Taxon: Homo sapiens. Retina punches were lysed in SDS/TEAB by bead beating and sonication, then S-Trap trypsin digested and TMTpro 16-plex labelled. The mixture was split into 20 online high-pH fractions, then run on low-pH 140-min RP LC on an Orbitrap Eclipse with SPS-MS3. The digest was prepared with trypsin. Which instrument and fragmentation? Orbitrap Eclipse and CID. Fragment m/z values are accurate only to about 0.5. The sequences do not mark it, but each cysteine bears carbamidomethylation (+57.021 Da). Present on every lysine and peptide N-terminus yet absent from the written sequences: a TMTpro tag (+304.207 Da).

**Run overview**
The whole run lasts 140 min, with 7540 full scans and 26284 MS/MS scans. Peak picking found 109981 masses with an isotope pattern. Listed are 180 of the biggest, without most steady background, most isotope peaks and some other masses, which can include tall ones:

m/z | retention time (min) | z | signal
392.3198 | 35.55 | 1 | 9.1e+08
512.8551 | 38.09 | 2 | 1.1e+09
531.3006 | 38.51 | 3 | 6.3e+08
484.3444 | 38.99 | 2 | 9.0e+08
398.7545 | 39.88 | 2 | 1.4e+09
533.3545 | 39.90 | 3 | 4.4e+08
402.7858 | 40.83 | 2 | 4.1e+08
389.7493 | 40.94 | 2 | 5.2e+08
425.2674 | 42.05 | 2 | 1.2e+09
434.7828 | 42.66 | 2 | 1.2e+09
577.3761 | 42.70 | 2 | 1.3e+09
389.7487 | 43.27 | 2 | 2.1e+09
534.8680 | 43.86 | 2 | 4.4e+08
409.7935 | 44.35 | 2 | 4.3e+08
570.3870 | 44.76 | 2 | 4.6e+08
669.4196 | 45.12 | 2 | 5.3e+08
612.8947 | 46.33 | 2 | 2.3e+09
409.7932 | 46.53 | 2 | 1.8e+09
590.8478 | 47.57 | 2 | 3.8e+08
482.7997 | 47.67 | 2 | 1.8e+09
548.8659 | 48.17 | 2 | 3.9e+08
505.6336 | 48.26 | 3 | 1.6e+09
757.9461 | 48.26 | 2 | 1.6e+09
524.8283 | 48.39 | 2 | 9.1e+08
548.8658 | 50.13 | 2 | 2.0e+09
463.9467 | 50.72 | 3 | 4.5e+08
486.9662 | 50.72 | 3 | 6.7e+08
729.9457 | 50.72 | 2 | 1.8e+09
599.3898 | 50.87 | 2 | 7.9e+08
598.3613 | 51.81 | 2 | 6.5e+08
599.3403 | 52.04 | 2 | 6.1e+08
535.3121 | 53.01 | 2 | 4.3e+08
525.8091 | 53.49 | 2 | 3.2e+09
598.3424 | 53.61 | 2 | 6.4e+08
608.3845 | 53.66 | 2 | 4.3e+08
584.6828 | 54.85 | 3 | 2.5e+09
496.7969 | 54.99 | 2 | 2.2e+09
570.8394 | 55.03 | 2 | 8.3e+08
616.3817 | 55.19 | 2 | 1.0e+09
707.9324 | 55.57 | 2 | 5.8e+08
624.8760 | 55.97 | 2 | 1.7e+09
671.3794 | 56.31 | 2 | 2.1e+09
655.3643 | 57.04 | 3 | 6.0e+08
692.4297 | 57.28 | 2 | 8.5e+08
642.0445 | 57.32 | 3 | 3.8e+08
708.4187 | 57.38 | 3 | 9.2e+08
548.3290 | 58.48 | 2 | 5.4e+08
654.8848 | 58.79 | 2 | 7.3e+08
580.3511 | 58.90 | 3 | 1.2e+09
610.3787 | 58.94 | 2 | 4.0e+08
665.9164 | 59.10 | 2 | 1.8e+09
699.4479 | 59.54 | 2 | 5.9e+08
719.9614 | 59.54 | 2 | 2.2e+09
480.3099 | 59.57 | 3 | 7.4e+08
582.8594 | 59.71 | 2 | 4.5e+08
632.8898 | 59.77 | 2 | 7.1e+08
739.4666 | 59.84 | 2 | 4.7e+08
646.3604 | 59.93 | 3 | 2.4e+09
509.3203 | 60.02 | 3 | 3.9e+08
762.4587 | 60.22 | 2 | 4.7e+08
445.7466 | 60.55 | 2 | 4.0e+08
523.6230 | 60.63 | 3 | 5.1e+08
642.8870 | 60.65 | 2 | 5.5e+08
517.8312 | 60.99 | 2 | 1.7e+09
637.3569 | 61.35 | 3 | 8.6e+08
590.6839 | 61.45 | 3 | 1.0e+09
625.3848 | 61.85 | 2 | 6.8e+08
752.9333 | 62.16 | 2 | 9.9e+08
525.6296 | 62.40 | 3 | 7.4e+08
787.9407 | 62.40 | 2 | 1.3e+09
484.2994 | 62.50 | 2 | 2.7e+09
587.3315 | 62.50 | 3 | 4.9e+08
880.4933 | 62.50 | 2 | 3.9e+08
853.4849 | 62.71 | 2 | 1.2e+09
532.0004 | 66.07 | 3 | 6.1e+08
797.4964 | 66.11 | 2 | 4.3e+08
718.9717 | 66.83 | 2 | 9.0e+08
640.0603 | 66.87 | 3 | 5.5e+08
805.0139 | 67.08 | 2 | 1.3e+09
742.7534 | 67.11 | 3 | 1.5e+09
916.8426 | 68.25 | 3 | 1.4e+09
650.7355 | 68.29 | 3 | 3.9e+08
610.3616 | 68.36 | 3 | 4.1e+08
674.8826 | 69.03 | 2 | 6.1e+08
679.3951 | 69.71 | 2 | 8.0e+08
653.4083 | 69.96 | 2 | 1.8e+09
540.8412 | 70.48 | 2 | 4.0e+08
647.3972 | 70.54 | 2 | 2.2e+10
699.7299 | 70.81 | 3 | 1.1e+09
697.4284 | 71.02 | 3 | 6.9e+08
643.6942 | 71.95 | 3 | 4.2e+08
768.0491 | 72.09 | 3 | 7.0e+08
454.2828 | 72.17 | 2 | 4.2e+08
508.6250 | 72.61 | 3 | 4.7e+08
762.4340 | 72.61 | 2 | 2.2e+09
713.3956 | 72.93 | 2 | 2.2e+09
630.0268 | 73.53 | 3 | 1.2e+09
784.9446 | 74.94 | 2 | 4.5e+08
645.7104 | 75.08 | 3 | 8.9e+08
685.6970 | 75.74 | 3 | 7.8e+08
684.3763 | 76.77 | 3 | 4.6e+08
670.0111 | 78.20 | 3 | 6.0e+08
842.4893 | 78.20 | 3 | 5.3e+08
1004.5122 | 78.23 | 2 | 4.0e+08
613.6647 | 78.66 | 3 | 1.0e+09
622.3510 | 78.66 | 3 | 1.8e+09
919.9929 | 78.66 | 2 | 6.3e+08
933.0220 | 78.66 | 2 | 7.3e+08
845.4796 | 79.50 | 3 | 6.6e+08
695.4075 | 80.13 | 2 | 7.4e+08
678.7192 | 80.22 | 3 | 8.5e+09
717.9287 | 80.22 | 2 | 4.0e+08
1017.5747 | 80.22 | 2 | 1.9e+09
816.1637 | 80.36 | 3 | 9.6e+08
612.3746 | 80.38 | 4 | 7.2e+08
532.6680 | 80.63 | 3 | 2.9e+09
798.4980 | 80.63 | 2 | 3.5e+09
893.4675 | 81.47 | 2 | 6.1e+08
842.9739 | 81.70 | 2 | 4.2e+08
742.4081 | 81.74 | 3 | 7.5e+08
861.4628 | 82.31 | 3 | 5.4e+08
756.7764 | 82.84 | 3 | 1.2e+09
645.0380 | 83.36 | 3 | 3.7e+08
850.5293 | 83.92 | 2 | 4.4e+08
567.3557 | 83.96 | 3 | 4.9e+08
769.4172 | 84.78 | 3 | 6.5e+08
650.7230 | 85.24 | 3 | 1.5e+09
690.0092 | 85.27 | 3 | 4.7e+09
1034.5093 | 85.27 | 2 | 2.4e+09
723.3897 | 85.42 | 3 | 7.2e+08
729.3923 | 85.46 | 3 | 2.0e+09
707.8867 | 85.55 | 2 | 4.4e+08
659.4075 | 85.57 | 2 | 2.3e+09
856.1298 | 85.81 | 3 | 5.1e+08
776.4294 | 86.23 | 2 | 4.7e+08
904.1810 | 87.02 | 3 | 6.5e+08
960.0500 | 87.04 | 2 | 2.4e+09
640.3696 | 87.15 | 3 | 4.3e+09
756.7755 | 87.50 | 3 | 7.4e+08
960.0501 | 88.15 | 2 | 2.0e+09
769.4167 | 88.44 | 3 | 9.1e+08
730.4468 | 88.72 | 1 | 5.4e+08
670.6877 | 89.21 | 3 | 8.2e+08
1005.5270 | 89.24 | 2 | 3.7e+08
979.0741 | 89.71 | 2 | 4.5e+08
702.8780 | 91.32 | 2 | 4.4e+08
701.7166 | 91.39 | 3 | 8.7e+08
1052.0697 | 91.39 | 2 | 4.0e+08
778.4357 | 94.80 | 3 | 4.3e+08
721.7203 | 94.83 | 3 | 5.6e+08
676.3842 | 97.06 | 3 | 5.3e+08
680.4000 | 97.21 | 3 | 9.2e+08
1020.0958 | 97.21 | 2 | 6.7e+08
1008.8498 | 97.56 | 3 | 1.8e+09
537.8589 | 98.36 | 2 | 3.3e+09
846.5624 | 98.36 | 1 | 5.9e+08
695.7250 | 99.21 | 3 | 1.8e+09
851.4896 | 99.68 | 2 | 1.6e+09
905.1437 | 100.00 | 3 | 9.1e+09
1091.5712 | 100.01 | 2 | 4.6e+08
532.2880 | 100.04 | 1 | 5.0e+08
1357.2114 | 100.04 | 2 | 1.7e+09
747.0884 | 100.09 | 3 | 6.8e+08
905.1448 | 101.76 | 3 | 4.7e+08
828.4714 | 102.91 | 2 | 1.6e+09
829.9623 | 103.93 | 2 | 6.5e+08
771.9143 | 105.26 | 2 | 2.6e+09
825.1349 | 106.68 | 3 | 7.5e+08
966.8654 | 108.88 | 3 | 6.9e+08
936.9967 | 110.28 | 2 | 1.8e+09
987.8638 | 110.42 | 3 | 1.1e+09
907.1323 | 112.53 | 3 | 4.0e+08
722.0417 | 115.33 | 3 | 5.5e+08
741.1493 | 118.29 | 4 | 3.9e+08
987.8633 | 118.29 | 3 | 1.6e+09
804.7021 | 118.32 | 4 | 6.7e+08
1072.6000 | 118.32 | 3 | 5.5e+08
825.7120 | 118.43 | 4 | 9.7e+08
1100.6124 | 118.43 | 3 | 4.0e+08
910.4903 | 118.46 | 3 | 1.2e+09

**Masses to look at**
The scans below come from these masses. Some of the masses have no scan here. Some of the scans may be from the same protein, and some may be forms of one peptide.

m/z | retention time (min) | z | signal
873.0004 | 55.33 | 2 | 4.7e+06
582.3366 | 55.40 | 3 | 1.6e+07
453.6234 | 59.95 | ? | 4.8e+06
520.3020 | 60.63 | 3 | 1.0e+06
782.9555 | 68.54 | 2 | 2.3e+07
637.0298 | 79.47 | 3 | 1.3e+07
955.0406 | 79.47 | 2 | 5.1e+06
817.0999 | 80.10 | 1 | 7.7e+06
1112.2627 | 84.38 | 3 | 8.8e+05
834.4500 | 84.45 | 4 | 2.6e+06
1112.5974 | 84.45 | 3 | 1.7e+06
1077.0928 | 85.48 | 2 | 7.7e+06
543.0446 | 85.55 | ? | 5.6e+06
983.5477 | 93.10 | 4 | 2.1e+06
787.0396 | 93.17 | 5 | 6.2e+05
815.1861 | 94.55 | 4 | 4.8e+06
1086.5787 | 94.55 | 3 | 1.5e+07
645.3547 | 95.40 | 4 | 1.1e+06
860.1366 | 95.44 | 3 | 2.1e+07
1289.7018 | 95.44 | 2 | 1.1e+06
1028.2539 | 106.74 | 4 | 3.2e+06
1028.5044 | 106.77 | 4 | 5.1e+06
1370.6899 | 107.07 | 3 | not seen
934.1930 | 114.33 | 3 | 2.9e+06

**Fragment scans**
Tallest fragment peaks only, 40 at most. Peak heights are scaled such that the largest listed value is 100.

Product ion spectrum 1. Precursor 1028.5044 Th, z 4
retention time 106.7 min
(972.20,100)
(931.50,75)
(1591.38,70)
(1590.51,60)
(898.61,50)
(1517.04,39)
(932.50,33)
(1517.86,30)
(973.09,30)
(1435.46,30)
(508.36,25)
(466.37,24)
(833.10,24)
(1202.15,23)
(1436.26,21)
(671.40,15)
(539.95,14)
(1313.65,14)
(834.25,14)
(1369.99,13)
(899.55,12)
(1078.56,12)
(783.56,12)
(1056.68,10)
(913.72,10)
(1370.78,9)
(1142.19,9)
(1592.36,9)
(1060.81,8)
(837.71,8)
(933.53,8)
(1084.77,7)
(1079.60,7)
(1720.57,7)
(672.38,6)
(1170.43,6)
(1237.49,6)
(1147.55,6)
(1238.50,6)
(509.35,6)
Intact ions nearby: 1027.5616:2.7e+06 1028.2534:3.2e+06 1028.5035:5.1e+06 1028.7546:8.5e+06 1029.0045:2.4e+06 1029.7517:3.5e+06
Possible sequences: {"RDEDAENLGNFVMFPAN[Deamidated]GNIDLMYFPYYGK picked at isotope +1": "70%", "RDEDAENLGNFVMFPANGN[Deamidated]IDLMYFPYYGK picked at isotope +1": "10%", "RDEDAENLGN[Deamidated]FVMFPANGNIDLMYFPYYGK picked at isotope +1": "5%", "RDEDAEN[Deamidated]LGNFVMFPANGNIDLMYFPYYGK picked at isotope +1": "5%"}
Annotation (first sequence): 466.37 -> y5++ | 508.36 -> y2+ | 509.35 -> y2+ isotope | 539.95 -> y6++ | 671.40 -> y3+ | 672.38 -> y3+ isotope | 783.56 -> b11++ | 833.10 -> b12++ | 898.61 -> b13++ | 931.50 -> y5+ | 932.50 -> y5+ isotope | 972.20 -> b14++ | 1078.56 -> y6+ | 1079.60 -> y6+ isotope | 1084.77 -> y16++ | 1142.19 -> b18++ | 1369.99 -> b22++ | 1435.46 -> b23++ | 1517.04 -> b24++ | 1590.51 -> b25++ | 1720.57 -> b27++

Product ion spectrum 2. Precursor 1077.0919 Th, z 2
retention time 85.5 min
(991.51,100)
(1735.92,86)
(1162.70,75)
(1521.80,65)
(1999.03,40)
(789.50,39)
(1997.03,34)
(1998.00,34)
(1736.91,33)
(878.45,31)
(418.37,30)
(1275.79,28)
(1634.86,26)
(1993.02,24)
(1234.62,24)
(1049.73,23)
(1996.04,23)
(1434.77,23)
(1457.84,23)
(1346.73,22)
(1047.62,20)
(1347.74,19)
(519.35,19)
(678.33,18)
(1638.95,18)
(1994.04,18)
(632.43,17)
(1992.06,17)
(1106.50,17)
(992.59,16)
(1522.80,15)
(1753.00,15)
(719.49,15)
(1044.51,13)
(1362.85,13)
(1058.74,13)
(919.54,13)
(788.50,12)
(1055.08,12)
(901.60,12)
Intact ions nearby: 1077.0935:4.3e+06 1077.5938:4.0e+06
Possible sequences: {"ITISSLQDLSIYNPER": "99%"}
Annotation: 418.37 -> b1+ | 519.35 -> b2+ | 632.43 -> b3+ | 678.33 -> y5+ | 719.49 -> b4+ | 788.50 -> b5-H2O+ | 878.45 -> y7+ | 901.60 -> b6-H2O+ | 919.54 -> b6+ | 991.51 -> y8+ | 992.59 -> y8+ isotope | 1047.62 -> b7+ | 1106.50 -> y9+ | 1162.70 -> b8+ | 1234.62 -> y10+ | 1275.79 -> b9+ | 1347.74 -> y11+ | 1362.85 -> b10+ | 1434.77 -> y12+ | 1457.84 -> b11-H2O+ | 1521.80 -> y13+ | 1522.80 -> y13+ isotope | 1634.86 -> y14+ | 1638.95 -> b12+ | 1735.92 -> y15+ | 1736.91 -> y15+ isotope | 1753.00 -> b13+

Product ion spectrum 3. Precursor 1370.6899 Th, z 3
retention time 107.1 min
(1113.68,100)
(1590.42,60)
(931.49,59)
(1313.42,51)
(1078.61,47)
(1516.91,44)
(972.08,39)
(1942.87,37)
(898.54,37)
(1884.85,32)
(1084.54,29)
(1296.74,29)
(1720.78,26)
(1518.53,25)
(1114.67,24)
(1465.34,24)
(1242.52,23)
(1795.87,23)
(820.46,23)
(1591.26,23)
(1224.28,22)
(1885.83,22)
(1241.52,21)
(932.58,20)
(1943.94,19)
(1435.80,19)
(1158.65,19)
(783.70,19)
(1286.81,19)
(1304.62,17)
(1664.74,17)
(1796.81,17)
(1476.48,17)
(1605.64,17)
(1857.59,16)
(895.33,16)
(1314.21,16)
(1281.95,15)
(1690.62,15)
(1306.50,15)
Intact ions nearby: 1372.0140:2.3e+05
Possible sequences: {"RDEDAENLGNFVMFPAN[Deamidated]GNIDLMYFPYYGK": "80%"}
Annotation: 783.70 -> b11++ | 820.46 -> b4+ | 898.54 -> b13++ | 931.49 -> y5+ | 932.58 -> y5+ isotope | 972.08 -> b14++ | 1078.61 -> y6+ | 1084.54 -> y16++ | 1113.68 -> b17++ | 1241.52 -> y7+ | 1304.62 -> b9+ | 1313.42 -> b21++ | 1516.91 -> b24++ | 1590.42 -> b25++ | 1664.74 -> b12+ | 1720.78 -> b27++ | 1795.87 -> b13+ | 1796.81 -> b13+ isotope | 1884.85 -> y13+ | 1885.83 -> y13+ isotope | 1942.87 -> b14+ | 1943.94 -> b14+ isotope

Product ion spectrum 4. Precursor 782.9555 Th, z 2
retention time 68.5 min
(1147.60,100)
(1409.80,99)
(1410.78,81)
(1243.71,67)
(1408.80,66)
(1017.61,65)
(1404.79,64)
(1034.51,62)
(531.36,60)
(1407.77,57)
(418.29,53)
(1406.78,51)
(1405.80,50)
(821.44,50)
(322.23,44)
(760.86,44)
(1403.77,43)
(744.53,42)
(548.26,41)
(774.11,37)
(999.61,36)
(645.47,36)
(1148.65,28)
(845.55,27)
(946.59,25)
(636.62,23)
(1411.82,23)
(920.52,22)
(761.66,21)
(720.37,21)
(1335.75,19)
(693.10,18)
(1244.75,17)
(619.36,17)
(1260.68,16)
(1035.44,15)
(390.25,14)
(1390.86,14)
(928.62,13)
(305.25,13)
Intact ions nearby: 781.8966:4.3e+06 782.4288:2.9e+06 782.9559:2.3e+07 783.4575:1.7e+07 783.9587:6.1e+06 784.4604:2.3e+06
Possible sequences: {"LLNVTTAPEFR": "99%"}
Annotation: 322.23 -> y2+ | 390.25 -> a1+ | 418.29 -> b1+ | 531.36 -> b2+ | 548.26 -> y4+ | 619.36 -> y5+ | 645.47 -> b3+ | 720.37 -> y6+ | 744.53 -> b4+ | 774.11 -> parent-H2O++ | 821.44 -> y7+ | 845.55 -> b5+ | 920.52 -> y8+ | 928.62 -> b6-H2O+ | 946.59 -> b6+ | 999.61 -> b7-H2O+ | 1017.61 -> b7+ | 1034.51 -> y9+ | 1035.44 -> y9+ isotope | 1147.60 -> y10+ | 1148.65 -> y10+ isotope | 1243.71 -> b9+ | 1244.75 -> b9+ isotope | 1390.86 -> b10+

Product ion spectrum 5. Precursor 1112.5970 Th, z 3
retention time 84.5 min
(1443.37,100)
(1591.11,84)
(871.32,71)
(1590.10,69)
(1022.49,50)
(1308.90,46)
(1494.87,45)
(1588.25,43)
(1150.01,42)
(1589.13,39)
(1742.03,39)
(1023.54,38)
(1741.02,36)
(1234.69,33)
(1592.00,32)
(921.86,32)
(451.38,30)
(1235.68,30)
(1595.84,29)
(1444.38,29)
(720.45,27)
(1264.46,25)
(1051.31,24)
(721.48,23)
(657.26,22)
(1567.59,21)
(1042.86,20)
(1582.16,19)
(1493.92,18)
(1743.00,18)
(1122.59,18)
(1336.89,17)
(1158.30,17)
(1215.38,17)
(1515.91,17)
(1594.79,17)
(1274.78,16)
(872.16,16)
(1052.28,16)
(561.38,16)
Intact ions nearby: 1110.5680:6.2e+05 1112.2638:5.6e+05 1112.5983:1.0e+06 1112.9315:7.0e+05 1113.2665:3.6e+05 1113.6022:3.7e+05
Possible sequences: {"GSGSAGWDVIQMTPQEIAVN[Deamidated]LRPGDK": "55%", "GSGSAGWDVIQMTPQ[Deamidated]EIAVNLRPGDK": "20%", "GSGSAGWDVIQMTPQEIAVNLRPGDK picked at isotope +1": "10%"}
Annotation (first sequence): 451.38 -> y1+ | 561.38 -> b9++ | 720.45 -> y4+ | 871.32 -> y13++ | 921.86 -> y14++ | 1022.49 -> b8+ | 1023.54 -> b8+ isotope | 1215.38 -> y19++ | 1234.69 -> b10+ | 1235.68 -> b10+ isotope | 1274.78 -> y9+ | 1308.90 -> b22++ | 1336.89 -> y21++ | 1443.37 -> b25++ | 1493.92 -> b12+ | 1594.79 -> b13+

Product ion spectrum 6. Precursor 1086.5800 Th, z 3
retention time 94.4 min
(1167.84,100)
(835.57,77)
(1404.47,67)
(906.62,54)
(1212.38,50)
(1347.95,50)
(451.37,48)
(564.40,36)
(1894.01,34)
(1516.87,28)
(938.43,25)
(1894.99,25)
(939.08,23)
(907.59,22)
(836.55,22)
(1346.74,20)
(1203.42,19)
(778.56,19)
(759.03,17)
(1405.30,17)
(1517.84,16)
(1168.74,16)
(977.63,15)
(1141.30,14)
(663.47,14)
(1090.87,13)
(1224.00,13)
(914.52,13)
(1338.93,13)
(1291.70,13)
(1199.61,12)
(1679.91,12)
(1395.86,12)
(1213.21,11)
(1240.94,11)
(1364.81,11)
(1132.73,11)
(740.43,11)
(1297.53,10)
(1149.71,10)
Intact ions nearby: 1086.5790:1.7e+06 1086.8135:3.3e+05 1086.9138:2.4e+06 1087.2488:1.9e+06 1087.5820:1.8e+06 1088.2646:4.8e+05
Possible sequences: {"NASYSDSGLFGIYTISQATAAGDVIK": "99%"}
Annotation: 451.37 -> y1+ | 564.40 -> y2+ | 663.47 -> y3+ | 740.43 -> b4+ | 759.03 -> b12++ | 778.56 -> y4+ | 835.57 -> y5+ | 836.55 -> y5+ isotope | 906.62 -> y6+ | 907.59 -> y6+ isotope | 914.52 -> a6+ | 938.43 -> b15-H2O++ | 977.63 -> y7+ | 1090.87 -> b18++ | 1132.73 -> y9-NH3+ | 1141.30 -> b19++ | 1149.71 -> y9+ | 1167.84 -> b20-H2O++ | 1199.61 -> b9+ | 1203.42 -> b21-H2O++ | 1212.38 -> b21++ | 1240.94 -> b22++ | 1338.93 -> b24-H2O++ | 1346.74 -> b10+ | 1347.95 -> b24++ | 1364.81 -> y11+ | 1404.47 -> b25++ | 1516.87 -> b12+ | 1517.84 -> b12+ isotope | 1679.91 -> b13+ | 1894.01 -> b15+ | 1894.99 -> b15+ isotope

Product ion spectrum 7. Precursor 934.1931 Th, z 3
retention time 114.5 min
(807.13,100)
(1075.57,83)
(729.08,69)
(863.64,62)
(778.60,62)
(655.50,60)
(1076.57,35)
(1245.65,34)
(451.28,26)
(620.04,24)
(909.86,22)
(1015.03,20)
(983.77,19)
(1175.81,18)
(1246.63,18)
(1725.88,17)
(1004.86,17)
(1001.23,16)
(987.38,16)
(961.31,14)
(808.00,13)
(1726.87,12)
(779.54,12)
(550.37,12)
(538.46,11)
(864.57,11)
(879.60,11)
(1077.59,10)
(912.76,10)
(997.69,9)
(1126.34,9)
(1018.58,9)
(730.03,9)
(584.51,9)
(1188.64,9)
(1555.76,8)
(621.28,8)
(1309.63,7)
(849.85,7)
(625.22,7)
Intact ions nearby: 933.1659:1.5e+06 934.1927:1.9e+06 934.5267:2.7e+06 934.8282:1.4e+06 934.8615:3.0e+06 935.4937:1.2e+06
Possible sequences: {"TSIIADDFAAFVGLPVEEAVK": "90%"}
Annotation: 451.28 -> y1+ | 538.46 -> y7++ | 550.37 -> y2+ | 584.51 -> b8++ | 655.50 -> b10++ | 729.08 -> b11++ | 778.60 -> b12++ | 807.13 -> b13++ | 863.64 -> b14++ | 879.60 -> y5+ | 1075.57 -> y7+ | 1076.57 -> y7+ isotope | 1126.34 -> b19++ | 1175.81 -> b20++ | 1188.64 -> y8+ | 1245.65 -> y9+ | 1246.63 -> y9+ isotope | 1309.63 -> b10+ | 1555.76 -> b12+ | 1725.88 -> b14+ | 1726.87 -> b14+ isotope

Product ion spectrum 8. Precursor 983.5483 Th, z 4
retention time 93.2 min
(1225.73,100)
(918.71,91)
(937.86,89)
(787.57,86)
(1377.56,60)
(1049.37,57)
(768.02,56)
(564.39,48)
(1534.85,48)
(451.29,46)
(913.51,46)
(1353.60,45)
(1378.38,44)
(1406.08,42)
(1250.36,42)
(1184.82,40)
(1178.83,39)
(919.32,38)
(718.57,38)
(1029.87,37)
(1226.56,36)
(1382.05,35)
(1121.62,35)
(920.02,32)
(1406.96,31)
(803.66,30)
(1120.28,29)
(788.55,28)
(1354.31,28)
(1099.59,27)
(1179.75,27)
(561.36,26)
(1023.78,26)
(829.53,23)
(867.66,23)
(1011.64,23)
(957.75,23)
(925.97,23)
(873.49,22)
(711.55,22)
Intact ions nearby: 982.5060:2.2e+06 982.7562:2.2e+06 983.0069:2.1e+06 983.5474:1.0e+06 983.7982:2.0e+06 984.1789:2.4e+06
Possible sequences: {"YIIVTQVGPGPQILDDPCAHLLGPDGLPKPAA": "90%"}
Annotation: 561.36 -> b7++ | 787.57 -> y5+ | 788.55 -> y5+ isotope | 918.71 -> y24+++ | 937.86 -> y25+++ | 957.75 -> y7+ | 1121.62 -> b7+ | 1178.83 -> b8+ | 1179.75 -> b8+ isotope | 1225.73 -> b29+++ | 1353.60 -> b22++ | 1377.56 -> y24++ | 1382.05 -> b23++ | 1406.08 -> y25++

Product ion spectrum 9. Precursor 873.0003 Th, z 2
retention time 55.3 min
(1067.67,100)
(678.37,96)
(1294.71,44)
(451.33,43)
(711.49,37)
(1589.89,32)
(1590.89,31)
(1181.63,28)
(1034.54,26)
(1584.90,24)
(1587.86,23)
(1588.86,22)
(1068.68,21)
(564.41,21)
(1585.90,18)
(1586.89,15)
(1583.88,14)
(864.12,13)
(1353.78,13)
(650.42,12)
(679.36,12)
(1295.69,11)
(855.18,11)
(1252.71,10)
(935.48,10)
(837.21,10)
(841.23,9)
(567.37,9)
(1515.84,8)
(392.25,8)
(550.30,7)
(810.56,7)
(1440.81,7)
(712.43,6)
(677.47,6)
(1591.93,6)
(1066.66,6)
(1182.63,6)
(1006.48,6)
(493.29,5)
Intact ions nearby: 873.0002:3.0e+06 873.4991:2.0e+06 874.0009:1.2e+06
Possible sequences: {"STGQPCVFIK": "99%"}
Annotation: 392.25 -> b1+ | 451.33 -> y1+ | 493.29 -> b2+ | 550.30 -> b3+ | 564.41 -> y2+ | 650.42 -> a4+ | 677.47 -> y9++ | 678.37 -> b4+ | 679.36 -> b4+ isotope | 711.49 -> y3+ | 712.43 -> y3+ isotope | 810.56 -> y4+ | 864.12 -> parent-H2O++ | 935.48 -> b6+ | 1006.48 -> a7+ | 1034.54 -> b7+ | 1067.67 -> y6+ | 1068.68 -> y6+ isotope | 1181.63 -> b8+ | 1182.63 -> b8+ isotope | 1252.71 -> y8+ | 1294.71 -> b9+ | 1295.69 -> b9+ isotope | 1353.78 -> y9+

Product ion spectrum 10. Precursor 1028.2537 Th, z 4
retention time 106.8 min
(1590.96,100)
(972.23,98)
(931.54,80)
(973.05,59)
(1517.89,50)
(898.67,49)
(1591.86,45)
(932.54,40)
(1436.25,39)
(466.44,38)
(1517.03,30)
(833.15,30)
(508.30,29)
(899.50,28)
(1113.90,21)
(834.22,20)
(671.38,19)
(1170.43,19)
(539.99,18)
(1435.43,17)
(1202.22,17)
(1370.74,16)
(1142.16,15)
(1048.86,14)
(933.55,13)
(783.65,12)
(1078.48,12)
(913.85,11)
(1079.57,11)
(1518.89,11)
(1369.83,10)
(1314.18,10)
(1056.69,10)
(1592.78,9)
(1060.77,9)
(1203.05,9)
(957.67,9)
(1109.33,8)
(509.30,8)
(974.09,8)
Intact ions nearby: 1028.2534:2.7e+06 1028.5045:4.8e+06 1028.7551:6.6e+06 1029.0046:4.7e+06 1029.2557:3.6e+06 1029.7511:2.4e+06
Possible sequences: {"RDEDAENLGNFVMFPAN[Deamidated]GNIDLMYFPYYGK": "45%", "RDEDAENLGN[Deamidated]FVMFPANGNIDLMYFPYYGK": "15%", "RDEDAEN[Deamidated]LGNFVMFPANGNIDLMYFPYYGK": "15%"}
Annotation (first sequence): 466.44 -> y5++ | 508.30 -> y2+ | 509.30 -> y2+ isotope | 539.99 -> y6++ | 671.38 -> y3+ | 783.65 -> b11++ | 833.15 -> b12++ | 898.67 -> b13++ | 931.54 -> y5+ | 932.54 -> y5+ isotope | 972.23 -> b14++ | 1078.48 -> y6+ | 1113.90 -> b17++ | 1142.16 -> b18++ | 1369.83 -> b22++ | 1435.43 -> b23++ | 1517.03 -> b24++

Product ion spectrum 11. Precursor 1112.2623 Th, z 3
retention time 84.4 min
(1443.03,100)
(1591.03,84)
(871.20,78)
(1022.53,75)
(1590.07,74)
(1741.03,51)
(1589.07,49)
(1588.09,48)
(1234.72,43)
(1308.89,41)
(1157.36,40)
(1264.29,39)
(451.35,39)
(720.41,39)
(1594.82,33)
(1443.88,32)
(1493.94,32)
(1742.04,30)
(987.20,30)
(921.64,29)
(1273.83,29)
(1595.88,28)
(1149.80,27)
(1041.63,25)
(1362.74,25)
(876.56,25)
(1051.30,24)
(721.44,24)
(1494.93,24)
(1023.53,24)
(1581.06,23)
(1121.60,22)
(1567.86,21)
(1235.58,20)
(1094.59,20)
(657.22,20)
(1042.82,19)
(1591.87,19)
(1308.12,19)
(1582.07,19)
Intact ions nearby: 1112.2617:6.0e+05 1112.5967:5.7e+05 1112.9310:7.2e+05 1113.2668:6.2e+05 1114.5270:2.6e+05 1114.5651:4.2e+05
Possible sequences: {"GSGSAGWDVIQMTPQEIAVNLRPGDK": "90%"}
Annotation: 451.35 -> y1+ | 720.41 -> y4+ | 871.20 -> y13++ | 876.56 -> y5+ | 921.64 -> y14++ | 987.20 -> y15++ | 1022.53 -> b8+ | 1023.53 -> b8+ isotope | 1051.30 -> y16++ | 1121.60 -> b9+ | 1157.36 -> y18++ | 1234.72 -> b10+ | 1235.58 -> b10+ isotope | 1273.83 -> y9+ | 1308.12 -> b22++ or y20++ | 1362.74 -> b11+ | 1443.03 -> b25++ | 1594.82 -> b13+ | 1595.88 -> b13+ isotope | 1741.03 -> y13+ | 1742.04 -> y13+ isotope

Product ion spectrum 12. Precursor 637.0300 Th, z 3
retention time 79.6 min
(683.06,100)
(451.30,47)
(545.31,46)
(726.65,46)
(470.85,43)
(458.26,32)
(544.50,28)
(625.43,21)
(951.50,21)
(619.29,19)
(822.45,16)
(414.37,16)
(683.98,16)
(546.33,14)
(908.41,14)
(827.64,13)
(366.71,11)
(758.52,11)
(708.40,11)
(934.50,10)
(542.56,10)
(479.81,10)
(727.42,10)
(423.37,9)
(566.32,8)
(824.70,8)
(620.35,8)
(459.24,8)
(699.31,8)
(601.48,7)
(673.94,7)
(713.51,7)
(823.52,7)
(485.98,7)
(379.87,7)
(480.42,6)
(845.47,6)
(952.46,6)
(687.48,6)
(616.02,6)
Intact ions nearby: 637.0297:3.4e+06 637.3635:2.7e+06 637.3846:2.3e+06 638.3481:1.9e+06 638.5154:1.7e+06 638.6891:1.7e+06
Possible sequences: {"GLVIASLENYSPVSR": "99%"}
Annotation: 423.37 -> b6++ | 458.26 -> y4+ | 459.24 -> y4+ isotope | 470.85 -> b7-H2O++ | 479.81 -> b7++ | 544.50 -> b8++ | 545.31 -> y5+ | 546.33 -> y5+ isotope | 601.48 -> b9++ | 673.94 -> b10-H2O++ | 683.06 -> b10++ | 687.48 -> b4+ | 708.40 -> y6+ | 726.65 -> b11++ | 758.52 -> b5+ | 822.45 -> y7+ | 823.52 -> y7+ isotope | 824.70 -> b13++ | 827.64 -> b6-H2O+ | 845.47 -> b6+ | 951.50 -> y8+ | 952.46 -> y8+ isotope

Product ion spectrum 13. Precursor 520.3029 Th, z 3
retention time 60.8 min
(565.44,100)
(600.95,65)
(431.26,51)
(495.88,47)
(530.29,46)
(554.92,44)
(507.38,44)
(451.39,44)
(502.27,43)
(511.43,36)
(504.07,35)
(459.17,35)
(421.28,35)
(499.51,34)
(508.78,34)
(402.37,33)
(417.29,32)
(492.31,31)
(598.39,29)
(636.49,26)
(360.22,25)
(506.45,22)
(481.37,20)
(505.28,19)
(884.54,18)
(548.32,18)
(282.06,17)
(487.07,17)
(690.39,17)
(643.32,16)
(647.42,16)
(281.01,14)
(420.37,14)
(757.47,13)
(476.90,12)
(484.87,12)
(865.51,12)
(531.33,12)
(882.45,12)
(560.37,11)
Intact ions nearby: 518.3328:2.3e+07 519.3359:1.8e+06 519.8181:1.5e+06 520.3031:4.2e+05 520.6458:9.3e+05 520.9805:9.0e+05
Possible sequences: {"RTVGDQM[Oxidation]K": "90%"}
Annotation: 282.06 -> b2++ | 360.22 -> b4++ | 417.29 -> b5++ | 421.28 -> y4++ | 451.39 -> y1+ | 481.37 -> b6++ | 499.51 -> y6++ | 554.92 -> b7++ | 598.39 -> y2+

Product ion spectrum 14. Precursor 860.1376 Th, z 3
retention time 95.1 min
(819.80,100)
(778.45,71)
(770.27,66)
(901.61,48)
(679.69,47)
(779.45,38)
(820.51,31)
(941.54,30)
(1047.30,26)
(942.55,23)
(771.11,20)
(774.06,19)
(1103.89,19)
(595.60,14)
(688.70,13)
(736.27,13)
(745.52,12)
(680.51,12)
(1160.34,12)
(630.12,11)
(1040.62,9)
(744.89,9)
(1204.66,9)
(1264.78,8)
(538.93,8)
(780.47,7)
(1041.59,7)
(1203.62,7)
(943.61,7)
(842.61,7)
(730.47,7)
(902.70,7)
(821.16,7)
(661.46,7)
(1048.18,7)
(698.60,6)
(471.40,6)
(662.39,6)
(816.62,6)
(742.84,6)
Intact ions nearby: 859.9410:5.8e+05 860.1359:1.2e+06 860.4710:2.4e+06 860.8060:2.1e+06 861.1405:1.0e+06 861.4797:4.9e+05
Possible sequences: {"EEIFGPVLSVYVYPDDK": "90%"}
Annotation: 471.40 -> y5++ | 595.60 -> b8++ | 630.12 -> b9-H2O++ | 679.69 -> b10-H2O++ | 688.70 -> b10++ | 770.27 -> b11++ | 778.45 -> y4+ | 779.45 -> y4+ isotope | 819.80 -> b12++ | 941.54 -> y5+ | 942.55 -> y5+ isotope | 1040.62 -> y6+ | 1041.59 -> y6+ isotope | 1203.62 -> y7+

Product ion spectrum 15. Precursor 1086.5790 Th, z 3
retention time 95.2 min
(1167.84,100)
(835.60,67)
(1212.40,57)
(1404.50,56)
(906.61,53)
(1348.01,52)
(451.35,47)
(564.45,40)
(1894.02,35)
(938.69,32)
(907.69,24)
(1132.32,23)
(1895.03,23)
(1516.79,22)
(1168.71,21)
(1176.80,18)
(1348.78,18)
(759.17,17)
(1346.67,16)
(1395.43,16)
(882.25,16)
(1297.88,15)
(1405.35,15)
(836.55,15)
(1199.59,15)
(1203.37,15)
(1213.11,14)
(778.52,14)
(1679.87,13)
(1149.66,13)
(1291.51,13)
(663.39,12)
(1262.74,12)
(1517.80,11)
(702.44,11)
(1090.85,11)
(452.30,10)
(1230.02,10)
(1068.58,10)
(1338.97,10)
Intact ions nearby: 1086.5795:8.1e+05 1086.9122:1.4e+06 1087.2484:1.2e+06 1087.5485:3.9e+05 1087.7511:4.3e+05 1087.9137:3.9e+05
The same precursor as scan 6. The peaks in common include that scan's b25++, y1+, y2+, y3+, y4+, y5+, y6+ and y9+.
Possible sequences: {"NASYSDSGLFGIYTISQATAAGDVIK": "90%"}
Annotation: 451.35 -> y1+ | 452.30 -> y1+ isotope | 564.45 -> y2+ | 663.39 -> y3+ | 702.44 -> b11++ | 759.17 -> b12++ | 778.52 -> y4+ | 835.60 -> y5+ | 836.55 -> y5+ isotope | 882.25 -> b14-H2O++ | 906.61 -> y6+ | 907.69 -> y6+ isotope | 938.69 -> b15-H2O++ | 1068.58 -> b8-H2O+ | 1090.85 -> b18++ | 1132.32 -> b19-H2O++ | 1149.66 -> y9+ | 1167.84 -> b20-H2O++ | 1176.80 -> b20++ | 1199.59 -> b9+ | 1203.37 -> b21-H2O++ | 1212.40 -> b21++ | 1338.97 -> b24-H2O++ | 1346.67 -> b10+ | 1348.01 -> b24++ | 1395.43 -> b25-H2O++ | 1404.50 -> b25++ | 1516.79 -> b12+ | 1517.80 -> b12+ isotope | 1679.87 -> b13+ | 1894.02 -> b15+ | 1895.03 -> b15+ isotope

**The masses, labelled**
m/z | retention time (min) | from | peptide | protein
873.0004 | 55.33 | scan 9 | STGQPCVFIK | ATP1B2
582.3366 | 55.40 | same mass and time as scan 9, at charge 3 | STGQPCVFIK | ATP1B2
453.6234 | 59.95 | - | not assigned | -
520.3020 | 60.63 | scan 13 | RTVGDQM[Oxidation]K | PRPF6
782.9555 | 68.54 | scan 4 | LLNVTTAPEFR | UQCRC2
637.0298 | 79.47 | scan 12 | GLVIASLENYSPVSR | UQCRC2
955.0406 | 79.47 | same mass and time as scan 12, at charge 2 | GLVIASLENYSPVSR | UQCRC2
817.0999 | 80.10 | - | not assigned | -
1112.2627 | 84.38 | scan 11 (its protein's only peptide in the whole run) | GSGSAGWDVIQMTPQEIAVNLRPGDK | ITGB5 (rests on one peptide)
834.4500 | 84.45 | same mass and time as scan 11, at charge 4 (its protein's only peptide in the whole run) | GSGSAGWDVIQMTPQEIAVNLRPGDK | ITGB5 (rests on one peptide)
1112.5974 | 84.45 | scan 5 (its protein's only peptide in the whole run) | GSGSAGWDVIQMTPQEIAVN[Deamidated]LRPGDK (uncertain) | ITGB5, if the peptide is right (rests on one peptide)
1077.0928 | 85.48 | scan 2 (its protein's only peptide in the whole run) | ITISSLQDLSIYNPER | IGF2BP2 (rests on one peptide)
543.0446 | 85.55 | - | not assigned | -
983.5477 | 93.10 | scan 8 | YIIVTQVGPGPQILDDPCAHLLGPDGLPKPAA | MVD
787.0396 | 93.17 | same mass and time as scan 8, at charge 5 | YIIVTQVGPGPQILDDPCAHLLGPDGLPKPAA | MVD
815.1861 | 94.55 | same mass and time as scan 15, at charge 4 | NASYSDSGLFGIYTISQATAAGDVIK | UQCRC2
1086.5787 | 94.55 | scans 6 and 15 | NASYSDSGLFGIYTISQATAAGDVIK | UQCRC2
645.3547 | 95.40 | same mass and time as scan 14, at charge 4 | EEIFGPVLSVYVYPDDK | ALDH4A1
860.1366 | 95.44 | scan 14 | EEIFGPVLSVYVYPDDK | ALDH4A1
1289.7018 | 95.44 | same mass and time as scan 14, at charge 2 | EEIFGPVLSVYVYPDDK | ALDH4A1
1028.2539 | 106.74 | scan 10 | RDEDAENLGNFVMFPAN[Deamidated]GNIDLMYFPYYGK (only a guess) | ATP1B2, if the peptide is right
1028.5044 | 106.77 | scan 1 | RDEDAENLGNFVMFPAN[Deamidated]GNIDLMYFPYYGK picked at isotope +1 (uncertain) | ATP1B2
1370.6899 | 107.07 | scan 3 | RDEDAENLGNFVMFPAN[Deamidated]GNIDLMYFPYYGK (uncertain) | ATP1B2, if the peptide is right
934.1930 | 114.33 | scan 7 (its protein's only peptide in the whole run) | TSIIADDFAAFVGLPVEEAVK | COPS8 (rests on one peptide)

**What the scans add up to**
- Scans 1 and 9: 2 peptides of Sodium/potassium-transporting ATPase subunit beta-2 (ATP1B2, P14415). These scans cover residues 172-181 and 204-233 of its 290 residues. Scans 3 and 10 may belong here too.
- Scans 4, 6, 12 and 15: 3 peptides of Cytochrome b-c1 complex subunit 2, mitochondrial (UQCRC2, P22695). These scans cover residues 46-60, 137-147 and 327-352 of its 453 residues.